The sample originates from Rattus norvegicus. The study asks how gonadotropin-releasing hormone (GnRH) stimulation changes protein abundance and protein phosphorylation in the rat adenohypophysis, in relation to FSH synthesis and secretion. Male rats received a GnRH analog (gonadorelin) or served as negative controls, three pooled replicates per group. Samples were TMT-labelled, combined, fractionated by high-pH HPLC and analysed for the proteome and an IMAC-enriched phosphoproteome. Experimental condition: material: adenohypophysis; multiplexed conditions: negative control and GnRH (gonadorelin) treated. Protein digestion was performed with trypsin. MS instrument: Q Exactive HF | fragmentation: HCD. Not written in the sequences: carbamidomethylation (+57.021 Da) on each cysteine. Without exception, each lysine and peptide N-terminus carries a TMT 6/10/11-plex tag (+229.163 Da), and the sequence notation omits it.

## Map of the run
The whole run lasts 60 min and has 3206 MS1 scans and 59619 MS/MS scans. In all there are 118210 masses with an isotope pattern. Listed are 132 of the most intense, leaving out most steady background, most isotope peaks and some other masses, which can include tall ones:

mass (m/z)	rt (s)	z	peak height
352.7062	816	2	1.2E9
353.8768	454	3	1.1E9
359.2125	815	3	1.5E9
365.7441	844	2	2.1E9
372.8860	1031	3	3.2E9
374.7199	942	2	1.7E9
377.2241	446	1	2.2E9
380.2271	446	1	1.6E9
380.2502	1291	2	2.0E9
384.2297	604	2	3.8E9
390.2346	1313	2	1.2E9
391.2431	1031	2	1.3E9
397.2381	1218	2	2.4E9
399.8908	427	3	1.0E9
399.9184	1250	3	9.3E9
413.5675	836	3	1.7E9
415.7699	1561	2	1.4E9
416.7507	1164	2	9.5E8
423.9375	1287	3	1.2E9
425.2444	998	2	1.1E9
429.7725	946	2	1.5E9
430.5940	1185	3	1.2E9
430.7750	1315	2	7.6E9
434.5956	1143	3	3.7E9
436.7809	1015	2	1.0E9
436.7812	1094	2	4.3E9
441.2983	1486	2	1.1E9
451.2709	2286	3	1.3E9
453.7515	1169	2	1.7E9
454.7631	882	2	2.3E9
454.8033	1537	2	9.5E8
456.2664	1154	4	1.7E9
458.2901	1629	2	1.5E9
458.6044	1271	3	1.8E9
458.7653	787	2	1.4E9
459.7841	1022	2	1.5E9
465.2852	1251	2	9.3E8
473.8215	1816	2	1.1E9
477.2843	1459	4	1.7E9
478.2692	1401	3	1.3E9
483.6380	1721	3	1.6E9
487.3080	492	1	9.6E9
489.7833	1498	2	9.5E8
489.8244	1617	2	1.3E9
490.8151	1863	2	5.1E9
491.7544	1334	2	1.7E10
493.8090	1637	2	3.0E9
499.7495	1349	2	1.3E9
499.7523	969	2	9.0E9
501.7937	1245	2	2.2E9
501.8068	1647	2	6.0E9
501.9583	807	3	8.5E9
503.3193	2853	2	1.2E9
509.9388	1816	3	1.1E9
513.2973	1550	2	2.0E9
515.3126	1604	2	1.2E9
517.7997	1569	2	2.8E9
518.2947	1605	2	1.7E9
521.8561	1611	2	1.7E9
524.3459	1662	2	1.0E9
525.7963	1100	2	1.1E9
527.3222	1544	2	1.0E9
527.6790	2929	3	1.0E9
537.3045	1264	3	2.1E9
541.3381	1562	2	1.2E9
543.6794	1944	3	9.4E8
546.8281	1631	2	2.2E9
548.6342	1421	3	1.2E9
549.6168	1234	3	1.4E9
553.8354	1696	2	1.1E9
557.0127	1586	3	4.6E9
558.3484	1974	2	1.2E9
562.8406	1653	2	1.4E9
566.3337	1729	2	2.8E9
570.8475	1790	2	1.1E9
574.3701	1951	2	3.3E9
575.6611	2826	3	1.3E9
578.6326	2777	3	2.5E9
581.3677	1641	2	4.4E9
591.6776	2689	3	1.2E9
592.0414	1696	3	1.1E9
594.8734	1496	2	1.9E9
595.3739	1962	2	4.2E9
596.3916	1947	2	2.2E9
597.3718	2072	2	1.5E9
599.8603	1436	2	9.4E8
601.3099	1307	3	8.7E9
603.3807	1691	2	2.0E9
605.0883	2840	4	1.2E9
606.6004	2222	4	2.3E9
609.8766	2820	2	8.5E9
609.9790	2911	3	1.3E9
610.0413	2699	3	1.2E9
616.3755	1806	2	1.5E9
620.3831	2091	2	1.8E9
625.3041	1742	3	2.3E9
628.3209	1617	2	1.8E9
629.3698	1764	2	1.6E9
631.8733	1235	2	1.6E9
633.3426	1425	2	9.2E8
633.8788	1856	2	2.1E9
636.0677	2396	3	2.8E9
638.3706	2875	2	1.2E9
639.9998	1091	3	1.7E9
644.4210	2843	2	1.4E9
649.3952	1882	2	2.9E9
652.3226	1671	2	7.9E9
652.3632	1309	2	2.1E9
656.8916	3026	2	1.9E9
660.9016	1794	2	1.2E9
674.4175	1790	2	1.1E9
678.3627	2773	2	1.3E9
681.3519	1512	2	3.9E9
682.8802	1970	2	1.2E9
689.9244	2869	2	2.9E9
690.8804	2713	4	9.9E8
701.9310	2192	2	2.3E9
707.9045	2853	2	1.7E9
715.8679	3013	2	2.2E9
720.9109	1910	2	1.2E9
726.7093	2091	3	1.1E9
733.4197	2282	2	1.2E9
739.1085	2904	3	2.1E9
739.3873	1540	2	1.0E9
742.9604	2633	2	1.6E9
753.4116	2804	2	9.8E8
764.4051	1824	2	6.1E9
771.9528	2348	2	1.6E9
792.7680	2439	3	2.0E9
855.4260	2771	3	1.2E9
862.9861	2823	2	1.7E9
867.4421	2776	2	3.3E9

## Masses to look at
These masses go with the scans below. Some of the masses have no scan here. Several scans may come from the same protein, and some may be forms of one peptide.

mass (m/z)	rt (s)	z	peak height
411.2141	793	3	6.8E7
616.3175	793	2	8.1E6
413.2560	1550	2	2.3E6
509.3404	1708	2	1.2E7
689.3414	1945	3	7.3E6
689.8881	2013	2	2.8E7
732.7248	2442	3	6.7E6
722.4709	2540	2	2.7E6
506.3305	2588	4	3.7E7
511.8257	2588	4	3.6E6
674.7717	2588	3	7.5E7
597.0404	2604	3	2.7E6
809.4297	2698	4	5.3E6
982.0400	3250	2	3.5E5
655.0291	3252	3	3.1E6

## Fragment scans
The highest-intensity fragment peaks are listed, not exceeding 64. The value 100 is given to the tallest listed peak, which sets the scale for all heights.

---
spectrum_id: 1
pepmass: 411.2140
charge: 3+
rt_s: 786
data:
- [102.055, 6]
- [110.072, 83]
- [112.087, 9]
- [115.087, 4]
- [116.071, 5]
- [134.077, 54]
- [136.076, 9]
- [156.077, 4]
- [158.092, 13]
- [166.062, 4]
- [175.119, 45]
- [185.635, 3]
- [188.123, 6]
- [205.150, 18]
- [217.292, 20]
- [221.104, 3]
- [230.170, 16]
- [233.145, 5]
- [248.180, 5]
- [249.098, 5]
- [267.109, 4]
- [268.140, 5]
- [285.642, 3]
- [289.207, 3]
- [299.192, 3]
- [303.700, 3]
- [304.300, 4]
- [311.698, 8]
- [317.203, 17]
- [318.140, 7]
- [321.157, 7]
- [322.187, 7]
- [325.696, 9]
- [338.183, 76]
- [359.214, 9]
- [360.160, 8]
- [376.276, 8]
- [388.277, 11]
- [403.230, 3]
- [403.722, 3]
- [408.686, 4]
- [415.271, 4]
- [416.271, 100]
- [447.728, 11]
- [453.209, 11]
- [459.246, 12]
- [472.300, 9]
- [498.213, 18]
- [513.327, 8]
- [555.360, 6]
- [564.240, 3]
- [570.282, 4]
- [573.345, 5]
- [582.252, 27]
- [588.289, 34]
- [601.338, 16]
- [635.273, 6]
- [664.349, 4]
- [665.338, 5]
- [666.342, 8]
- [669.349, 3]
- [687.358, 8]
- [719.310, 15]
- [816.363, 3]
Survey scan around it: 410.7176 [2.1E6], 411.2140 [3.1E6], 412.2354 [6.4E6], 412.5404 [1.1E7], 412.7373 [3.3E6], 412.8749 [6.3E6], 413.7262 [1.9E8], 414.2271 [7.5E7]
Marked peaks:
175.119 y_1 +R
338.183 y_2 +Y
453.209 y_3 +D
582.252 y_4 +E
719.310 y_5 +H
360.160 y_5²⁺
816.363 y_6 +P
408.686 y_6²⁺
317.203 b_1 +S
416.271 b_2 +V
513.327 b_3 +P
325.696 b_4²⁺ +H
447.728 b_6²⁺ +ED
158.092 y_1-NH3
321.157 y_2-NH3
564.240 y_4-H2O
289.207 a_1
388.277 a_2
249.098 int. HE-H2O
267.109 int. HE
102.055 E immonium
110.072 H immonium
112.087 R-NH3 immonium
136.076 Y immonium
230.170 cleaved tag
Peptide call: SVPHEDYR [99%]

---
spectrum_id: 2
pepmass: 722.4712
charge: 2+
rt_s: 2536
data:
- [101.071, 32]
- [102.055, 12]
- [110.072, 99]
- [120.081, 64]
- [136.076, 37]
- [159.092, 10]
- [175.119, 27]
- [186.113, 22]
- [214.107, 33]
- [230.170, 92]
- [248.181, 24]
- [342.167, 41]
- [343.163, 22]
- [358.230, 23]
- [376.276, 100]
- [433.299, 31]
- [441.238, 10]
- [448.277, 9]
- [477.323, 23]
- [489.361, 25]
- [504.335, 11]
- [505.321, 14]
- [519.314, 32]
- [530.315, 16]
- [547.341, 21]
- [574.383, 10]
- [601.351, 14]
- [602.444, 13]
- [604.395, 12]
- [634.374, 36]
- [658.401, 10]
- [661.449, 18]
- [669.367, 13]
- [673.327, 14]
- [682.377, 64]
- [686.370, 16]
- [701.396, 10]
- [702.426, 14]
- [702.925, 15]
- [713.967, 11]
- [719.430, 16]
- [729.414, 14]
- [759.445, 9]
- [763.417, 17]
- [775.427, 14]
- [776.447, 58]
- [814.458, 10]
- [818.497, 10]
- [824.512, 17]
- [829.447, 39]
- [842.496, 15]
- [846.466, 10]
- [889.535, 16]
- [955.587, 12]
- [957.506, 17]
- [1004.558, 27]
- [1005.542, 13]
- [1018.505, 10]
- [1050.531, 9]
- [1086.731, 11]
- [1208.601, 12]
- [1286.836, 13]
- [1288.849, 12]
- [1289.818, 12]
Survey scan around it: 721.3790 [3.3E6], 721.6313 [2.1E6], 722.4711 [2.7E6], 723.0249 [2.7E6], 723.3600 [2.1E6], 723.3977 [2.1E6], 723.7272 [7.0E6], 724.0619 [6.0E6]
Marked peaks:
376.276 y_1 +K
489.361 y_2 +L
602.444 y_3 +I
358.230 b_1 +Q
530.315 b_3 +TA
601.351 b_4 +A
729.414 b_5 +Q
842.496 b_6 +L
955.587 b_7 +I
101.071 Q immonium
230.170 cleaved tag
Peptide call: QTAAQLILK [99%]

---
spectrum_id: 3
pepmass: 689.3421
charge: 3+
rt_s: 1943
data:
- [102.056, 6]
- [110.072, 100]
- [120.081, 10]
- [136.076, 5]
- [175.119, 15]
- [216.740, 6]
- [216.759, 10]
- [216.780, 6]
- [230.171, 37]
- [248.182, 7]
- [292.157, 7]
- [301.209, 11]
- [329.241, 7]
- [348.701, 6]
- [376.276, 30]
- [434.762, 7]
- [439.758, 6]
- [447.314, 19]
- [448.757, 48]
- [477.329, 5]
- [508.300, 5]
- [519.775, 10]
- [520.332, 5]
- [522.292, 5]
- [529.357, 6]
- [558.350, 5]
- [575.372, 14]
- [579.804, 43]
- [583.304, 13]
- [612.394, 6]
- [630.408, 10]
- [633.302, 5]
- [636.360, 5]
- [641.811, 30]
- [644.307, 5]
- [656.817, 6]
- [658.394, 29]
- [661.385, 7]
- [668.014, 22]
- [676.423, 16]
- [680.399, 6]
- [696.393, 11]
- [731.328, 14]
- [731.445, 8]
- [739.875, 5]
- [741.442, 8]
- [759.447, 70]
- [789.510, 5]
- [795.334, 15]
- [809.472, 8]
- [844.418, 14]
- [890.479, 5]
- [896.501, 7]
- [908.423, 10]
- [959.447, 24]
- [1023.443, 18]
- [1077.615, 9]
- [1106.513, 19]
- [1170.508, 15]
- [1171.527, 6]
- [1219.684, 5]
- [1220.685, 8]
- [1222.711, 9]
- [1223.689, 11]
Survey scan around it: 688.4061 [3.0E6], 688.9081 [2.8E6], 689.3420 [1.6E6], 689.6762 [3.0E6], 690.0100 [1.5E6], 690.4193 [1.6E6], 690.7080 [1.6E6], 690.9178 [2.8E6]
Marked peaks:
175.119 y_1 +R
795.334 y_6
908.423 y_7 +L
1023.443 y_8 +D
1170.508 y_9 +F
329.241 b_1 +V
529.357 b_3 +VT
630.408 b_4 +T
759.447 b_5 +E
896.501 b_6 +H
448.757 b_6²⁺
522.292 b_7²⁺ +F
579.804 b_8²⁺ +D
731.328 y_6-CH4SO
844.418 y_7-CH4SO
959.447 y_8-CH4SO
1106.513 y_9-CH4SO
612.394 b_4-H2O
741.442 b_5-H2O
439.758 b_6-H2O²⁺
668.014 prec-CH4SO³⁺
102.056 E immonium
110.072 H immonium
120.081 F immonium
230.171 cleaved tag
Peptide call: VVTTEHFDLSQEM(+15.99)ER [99%]

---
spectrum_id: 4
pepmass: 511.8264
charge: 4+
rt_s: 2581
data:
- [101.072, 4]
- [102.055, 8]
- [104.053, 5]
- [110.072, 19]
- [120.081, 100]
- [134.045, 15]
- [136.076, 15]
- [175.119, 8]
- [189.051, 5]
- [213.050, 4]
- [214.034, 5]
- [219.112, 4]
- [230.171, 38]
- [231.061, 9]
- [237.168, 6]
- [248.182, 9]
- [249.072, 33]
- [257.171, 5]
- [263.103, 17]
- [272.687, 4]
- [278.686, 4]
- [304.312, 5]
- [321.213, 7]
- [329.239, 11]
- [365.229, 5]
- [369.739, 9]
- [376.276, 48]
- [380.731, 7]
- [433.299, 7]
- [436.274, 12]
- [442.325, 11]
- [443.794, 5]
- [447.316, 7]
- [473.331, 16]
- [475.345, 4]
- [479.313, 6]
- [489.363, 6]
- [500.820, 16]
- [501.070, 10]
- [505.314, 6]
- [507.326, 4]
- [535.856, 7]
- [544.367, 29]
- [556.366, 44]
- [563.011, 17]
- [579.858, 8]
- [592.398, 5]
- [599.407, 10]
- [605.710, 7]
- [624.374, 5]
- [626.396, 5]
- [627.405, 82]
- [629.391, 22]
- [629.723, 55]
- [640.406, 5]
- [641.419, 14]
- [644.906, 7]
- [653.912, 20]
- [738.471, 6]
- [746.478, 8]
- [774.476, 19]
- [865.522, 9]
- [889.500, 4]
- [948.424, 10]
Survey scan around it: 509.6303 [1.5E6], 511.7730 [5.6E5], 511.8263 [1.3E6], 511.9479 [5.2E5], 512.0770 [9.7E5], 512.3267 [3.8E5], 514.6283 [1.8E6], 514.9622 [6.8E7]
Marked peaks: no ion series assigned
Peptide call: unidentified

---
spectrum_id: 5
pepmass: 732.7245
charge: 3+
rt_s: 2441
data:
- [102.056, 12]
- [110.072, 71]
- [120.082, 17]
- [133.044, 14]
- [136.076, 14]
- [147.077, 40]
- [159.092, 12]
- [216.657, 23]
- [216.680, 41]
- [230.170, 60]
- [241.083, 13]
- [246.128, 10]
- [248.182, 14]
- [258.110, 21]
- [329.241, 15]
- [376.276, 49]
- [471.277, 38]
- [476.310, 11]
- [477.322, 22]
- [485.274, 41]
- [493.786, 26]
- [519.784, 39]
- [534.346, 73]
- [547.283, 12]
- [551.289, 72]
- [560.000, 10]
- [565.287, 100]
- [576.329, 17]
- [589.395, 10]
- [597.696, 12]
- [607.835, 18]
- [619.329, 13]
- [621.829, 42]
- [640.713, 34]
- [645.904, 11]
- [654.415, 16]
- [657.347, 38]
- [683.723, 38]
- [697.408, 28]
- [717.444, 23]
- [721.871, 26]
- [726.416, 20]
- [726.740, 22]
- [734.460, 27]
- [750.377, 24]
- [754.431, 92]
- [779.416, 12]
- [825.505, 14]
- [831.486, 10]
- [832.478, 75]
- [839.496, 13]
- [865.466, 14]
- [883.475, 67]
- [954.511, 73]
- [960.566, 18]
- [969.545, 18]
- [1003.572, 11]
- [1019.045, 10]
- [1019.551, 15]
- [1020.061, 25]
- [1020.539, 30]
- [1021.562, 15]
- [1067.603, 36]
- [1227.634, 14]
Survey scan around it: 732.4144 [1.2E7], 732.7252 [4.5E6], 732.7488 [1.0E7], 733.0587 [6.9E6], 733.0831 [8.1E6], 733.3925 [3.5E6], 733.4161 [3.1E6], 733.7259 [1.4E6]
Marked peaks:
376.276 y_1 +K
477.322 y_2 +T
534.346 y_3 +G
697.408 y_4 +Y
754.431 y_5 +G
883.475 y_6 +E
954.511 y_7 +A
1067.603 y_8 +L
1227.634 y_9 +C
329.241 b_1 +V
476.310 b_2 +F
589.395 b_3 +L
717.444 b_4 +Q
832.478 b_5 +D
969.545 b_6 +H
485.274 b_6²⁺
565.287 b_7²⁺ +C
621.829 b_8²⁺ +L
657.347 b_9²⁺ +A
721.871 b_10²⁺ +E
750.377 b_11²⁺ +G
865.466 y_6-H2O
258.110 int. AEG
102.056 E immonium
110.072 H immonium
120.082 F immonium
133.044 C(cam) immonium
136.076 Y immonium
230.170 cleaved tag
Peptide call: VFLQDHCLAEGYGTK [99%]

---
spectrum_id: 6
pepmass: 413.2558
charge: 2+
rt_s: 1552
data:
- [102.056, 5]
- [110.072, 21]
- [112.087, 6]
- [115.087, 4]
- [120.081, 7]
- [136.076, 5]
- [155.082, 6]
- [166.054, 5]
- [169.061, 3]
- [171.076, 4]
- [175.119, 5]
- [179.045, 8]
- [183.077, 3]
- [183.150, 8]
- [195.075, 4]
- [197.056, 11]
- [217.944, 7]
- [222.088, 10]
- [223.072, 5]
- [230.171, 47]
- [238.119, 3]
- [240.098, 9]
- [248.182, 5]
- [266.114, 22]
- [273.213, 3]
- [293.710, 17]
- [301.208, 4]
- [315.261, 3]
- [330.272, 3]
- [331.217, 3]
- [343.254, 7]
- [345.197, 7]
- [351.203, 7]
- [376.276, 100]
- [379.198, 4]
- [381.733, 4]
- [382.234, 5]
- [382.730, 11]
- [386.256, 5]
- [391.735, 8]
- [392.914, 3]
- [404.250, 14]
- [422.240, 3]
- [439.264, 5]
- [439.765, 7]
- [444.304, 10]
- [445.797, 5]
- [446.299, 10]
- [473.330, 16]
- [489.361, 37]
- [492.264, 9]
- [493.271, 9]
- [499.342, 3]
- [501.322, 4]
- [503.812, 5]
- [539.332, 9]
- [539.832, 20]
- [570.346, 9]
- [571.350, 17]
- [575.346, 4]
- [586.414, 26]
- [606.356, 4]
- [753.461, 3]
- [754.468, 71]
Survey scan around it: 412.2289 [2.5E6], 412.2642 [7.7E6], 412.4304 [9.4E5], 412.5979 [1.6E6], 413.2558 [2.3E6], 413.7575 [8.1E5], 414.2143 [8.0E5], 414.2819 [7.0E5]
Marked peaks: no ion series assigned
Peptide call: none found

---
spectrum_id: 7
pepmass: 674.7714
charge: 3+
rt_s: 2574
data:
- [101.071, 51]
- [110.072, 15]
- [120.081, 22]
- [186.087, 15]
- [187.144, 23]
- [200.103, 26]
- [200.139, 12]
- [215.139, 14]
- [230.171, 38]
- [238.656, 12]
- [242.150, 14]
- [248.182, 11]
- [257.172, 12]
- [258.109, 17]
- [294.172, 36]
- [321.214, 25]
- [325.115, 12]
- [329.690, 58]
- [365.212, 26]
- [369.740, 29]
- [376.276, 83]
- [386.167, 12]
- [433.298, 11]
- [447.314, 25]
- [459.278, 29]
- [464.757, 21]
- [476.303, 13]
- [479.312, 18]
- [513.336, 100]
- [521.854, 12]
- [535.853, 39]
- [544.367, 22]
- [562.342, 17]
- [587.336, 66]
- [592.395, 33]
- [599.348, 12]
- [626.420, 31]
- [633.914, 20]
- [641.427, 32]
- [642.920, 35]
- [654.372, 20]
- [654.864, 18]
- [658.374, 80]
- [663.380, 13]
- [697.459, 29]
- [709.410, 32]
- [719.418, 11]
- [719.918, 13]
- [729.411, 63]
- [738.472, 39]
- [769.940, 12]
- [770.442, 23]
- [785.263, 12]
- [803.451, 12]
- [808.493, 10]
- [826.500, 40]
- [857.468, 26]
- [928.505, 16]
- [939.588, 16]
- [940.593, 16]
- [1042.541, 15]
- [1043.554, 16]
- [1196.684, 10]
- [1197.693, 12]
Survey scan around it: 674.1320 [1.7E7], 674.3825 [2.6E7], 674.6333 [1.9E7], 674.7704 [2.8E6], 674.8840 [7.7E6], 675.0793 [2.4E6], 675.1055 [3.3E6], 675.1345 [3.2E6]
Marked peaks:
376.276 y_1 +K
447.314 y_2 +A
544.367 y_3 +P
641.427 y_4 +P
321.214 y_4²⁺
738.472 y_5 +P
369.740 y_5²⁺
479.312 b_5²⁺
535.853 b_6²⁺ +I
592.395 b_7²⁺ +I
642.920 b_8²⁺ +T
940.593 b_5-NH3
633.914 b_8-H2O²⁺
230.171 cleaved tag
Peptide call: GKLEAIITPPPAK [99%]

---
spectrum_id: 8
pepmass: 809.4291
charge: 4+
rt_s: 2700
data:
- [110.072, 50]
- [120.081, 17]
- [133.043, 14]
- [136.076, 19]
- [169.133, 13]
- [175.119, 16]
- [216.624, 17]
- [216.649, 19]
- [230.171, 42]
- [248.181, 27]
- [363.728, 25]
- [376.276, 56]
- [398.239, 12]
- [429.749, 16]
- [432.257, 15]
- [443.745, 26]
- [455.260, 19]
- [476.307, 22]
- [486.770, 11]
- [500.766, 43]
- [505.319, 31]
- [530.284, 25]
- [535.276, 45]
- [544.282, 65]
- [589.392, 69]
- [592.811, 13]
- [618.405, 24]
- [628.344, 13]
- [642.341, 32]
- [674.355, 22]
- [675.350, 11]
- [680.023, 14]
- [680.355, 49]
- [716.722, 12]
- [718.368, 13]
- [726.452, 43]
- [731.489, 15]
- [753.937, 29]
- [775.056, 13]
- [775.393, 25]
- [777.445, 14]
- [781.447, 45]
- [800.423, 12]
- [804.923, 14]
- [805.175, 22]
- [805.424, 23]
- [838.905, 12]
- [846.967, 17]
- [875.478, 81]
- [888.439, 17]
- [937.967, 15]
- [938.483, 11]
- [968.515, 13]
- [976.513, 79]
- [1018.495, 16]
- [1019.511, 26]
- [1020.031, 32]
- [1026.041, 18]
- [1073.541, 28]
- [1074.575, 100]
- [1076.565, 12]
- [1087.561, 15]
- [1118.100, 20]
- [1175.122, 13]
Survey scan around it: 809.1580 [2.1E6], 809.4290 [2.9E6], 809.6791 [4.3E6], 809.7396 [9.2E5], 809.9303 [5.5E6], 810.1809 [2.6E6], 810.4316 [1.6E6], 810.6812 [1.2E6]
Marked peaks:
376.276 y_1 +K
505.319 y_2 +E
618.405 y_3 +L
731.489 y_4 +L
753.937 y_8²⁺
846.967 y_10²⁺ +AD
875.478 y_11²⁺ +G
976.513 y_12²⁺ +W(+15.99)
1026.041 y_13²⁺ +V
1074.575 y_14²⁺ +P
716.722 y_14³⁺
1118.100 y_15²⁺ +S
1175.122 y_16²⁺ +N
476.307 b_2 +FV
589.392 b_3 +I
726.452 b_4 +H
363.728 b_4²⁺
443.745 b_5²⁺ +C
500.766 b_6²⁺ +N
1087.561 b_7 +S
544.282 b_7²⁺
592.811 b_8²⁺ +P
642.341 b_9²⁺ +V
535.276 b_7-H2O²⁺
804.923 prec-H2O⁴⁺
805.175 prec-NH3⁴⁺
110.072 H immonium
120.081 F immonium
133.043 C(cam) immonium
230.171 cleaved tag
805.424 prec-NH3⁴⁺ M+1
Peptide call: FVIHCNSPVW(+15.99)GADKCEELLEK [90%]

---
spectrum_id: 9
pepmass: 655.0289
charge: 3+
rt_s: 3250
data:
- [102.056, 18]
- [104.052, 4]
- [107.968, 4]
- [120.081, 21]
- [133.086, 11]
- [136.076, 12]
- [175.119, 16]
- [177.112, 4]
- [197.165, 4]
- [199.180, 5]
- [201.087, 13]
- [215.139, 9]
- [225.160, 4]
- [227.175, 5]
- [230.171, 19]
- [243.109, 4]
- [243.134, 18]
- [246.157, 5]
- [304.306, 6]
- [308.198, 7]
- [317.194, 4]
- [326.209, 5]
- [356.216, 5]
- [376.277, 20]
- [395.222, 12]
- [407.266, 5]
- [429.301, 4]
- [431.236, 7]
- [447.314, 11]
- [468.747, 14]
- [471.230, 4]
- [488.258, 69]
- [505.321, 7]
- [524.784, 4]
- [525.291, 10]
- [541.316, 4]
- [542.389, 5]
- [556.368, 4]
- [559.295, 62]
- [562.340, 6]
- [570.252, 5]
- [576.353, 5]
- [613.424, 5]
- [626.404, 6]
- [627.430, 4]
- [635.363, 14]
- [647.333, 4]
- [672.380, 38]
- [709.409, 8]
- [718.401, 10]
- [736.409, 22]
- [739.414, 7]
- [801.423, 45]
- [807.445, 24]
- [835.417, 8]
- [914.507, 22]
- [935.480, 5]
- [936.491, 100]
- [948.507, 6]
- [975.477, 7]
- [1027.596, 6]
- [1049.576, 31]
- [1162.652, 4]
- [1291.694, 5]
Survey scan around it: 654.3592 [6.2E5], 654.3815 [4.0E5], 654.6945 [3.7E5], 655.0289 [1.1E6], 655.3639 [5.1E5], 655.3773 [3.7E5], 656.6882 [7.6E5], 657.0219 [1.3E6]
Marked peaks:
175.119 y_1 +R
246.157 y_2 +A
317.194 y_3 +A
431.236 y_4 +N
488.258 y_5 +G
559.295 y_6 +A
672.380 y_7 +L
801.423 y_8 +E
914.507 y_9 +L
1027.596 y_10 +I
635.363 b_3 +EYL
736.409 b_4 +T
807.445 b_5 +A
936.491 b_6 +E
1049.576 b_7 +I
1162.652 b_8 +L
1291.694 b_9 +E
471.230 y_5-NH3
718.401 b_4-H2O
199.180 int. IL-CO
201.087 int. AE
215.139 int. LT
227.175 int. IL
243.109 int. AGN
243.134 int. EI
356.216 int. EIL
102.056 E immonium
136.076 Y immonium
230.171 cleaved tag
Peptide call: EYLTAEILELAGNAAR [99%]

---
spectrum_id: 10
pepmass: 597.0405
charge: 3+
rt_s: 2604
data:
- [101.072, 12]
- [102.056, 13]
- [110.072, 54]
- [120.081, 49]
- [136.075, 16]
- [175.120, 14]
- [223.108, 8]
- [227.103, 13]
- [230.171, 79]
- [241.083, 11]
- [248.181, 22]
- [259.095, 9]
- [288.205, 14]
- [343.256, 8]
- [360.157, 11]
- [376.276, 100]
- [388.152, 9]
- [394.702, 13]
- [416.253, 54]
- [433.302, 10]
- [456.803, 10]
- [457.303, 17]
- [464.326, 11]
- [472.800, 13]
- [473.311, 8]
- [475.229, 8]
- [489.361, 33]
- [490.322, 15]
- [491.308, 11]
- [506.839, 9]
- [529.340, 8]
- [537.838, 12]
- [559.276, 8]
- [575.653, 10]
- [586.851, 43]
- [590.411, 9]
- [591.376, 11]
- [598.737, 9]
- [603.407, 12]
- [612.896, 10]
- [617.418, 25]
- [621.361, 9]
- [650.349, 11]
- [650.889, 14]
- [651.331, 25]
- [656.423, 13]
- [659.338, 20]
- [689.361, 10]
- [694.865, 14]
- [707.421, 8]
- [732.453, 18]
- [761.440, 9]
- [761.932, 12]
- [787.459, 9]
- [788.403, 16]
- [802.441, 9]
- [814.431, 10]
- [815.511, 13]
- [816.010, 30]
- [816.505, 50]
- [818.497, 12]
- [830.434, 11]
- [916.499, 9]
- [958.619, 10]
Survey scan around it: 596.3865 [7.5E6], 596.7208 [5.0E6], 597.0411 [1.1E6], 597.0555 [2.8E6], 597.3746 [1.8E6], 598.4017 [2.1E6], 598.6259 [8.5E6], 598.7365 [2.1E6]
Marked peaks:
376.276 y_1 +K
489.361 y_2 +L
617.418 y_3 +Q
732.453 y_4 +D
958.619 y_6 +LL
416.253 b_3²⁺ +KED
472.800 b_4²⁺ +L
529.340 b_5²⁺ +L
586.851 b_6²⁺ +D
650.889 b_7²⁺ +Q
707.421 b_8²⁺ +L
591.376 prec-NH3³⁺
101.072 Q immonium
102.056 E immonium
230.171 cleaved tag
Peptide call: KEDLLDQLK [99%]

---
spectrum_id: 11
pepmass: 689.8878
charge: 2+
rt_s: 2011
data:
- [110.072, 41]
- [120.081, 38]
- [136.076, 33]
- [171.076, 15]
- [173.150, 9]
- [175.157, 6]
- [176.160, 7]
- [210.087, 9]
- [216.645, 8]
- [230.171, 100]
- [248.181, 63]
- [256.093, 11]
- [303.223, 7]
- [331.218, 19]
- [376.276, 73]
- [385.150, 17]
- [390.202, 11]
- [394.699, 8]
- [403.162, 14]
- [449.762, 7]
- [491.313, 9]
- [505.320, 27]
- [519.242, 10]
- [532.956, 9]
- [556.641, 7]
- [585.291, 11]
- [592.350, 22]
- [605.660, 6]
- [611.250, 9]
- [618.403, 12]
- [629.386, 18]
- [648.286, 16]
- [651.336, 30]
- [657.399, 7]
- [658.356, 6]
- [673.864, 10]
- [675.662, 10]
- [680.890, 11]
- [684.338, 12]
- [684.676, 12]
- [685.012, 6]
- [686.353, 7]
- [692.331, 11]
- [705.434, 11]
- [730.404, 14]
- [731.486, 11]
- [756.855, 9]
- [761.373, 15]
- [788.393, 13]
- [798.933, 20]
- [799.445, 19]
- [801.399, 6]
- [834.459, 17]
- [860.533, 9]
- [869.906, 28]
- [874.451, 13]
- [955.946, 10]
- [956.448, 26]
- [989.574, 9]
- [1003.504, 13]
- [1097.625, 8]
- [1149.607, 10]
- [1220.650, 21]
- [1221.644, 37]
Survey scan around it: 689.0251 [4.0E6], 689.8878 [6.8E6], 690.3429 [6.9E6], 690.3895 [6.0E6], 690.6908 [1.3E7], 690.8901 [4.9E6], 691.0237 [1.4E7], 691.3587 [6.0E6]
Compared with scan 8, the neutral mass is about 1855.93 Da lighter. Recurring here: that scan's y_1, y_2, y_3 and y_4.
Marked peaks:
376.276 y_1 +K
505.320 y_2 +E
618.403 y_3 +L
731.486 y_4 +L
860.533 y_5 +E
989.574 y_6 +E
390.202 b_1 +C
519.242 b_2 +E
648.286 b_3 +E
761.373 b_4 +L
874.451 b_5 +L
1003.504 b_6 +E
680.890 prec-H2O²⁺
230.171 cleaved tag
Peptide call: CEELLEK [60%] / CEELIEK [40%]
Mass alone cannot separate the I and L versions.

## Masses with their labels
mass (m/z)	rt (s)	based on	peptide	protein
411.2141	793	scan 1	SVPHEDYR	Myef2
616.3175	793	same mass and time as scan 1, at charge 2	SVPHEDYR	Myef2
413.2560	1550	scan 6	unlabelled	-
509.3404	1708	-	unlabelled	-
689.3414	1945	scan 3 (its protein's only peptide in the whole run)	VVTTEHFDLSQEM(+15.99)ER	Ankrd13a (rests on one peptide)
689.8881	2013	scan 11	CEELLEK (I or L uncertain)	Macroh2a1 (or a close relative)
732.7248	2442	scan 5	VFLQDHCLAEGYGTK	Nkrf
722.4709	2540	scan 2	QTAAQLILK	Macroh2a1
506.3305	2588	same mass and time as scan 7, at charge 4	GKLEAIITPPPAK	Macroh2a1
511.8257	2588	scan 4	unlabelled	-
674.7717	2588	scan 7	GKLEAIITPPPAK	Macroh2a1
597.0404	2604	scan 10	KEDLLDQLK	Nkrf
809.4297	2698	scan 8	FVIHCNSPVW(+15.99)GADKCEELLEK	Macroh2a1
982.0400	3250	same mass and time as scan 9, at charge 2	EYLTAEILELAGNAAR	Macroh2a1 (or a close relative)
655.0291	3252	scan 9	EYLTAEILELAGNAAR	Macroh2a1 (or a close relative)

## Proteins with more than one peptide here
- Scans 2, 7, 8, 9 and 11: 5 peptides of Core histone macro-H2A.1 (Macroh2a1, Q02874). These scans cover residues 54-69, 122-134, 268-288 and 320-328 of its 368 residues. 2 of the peptides could also come from a close relative.
- Scans 5 and 10: 2 peptides of NF-kappa-B-repressing factor (Nkrf, A0A0U1RRZ3). These scans cover residues 476-490 and 762-770 of its 786 residues.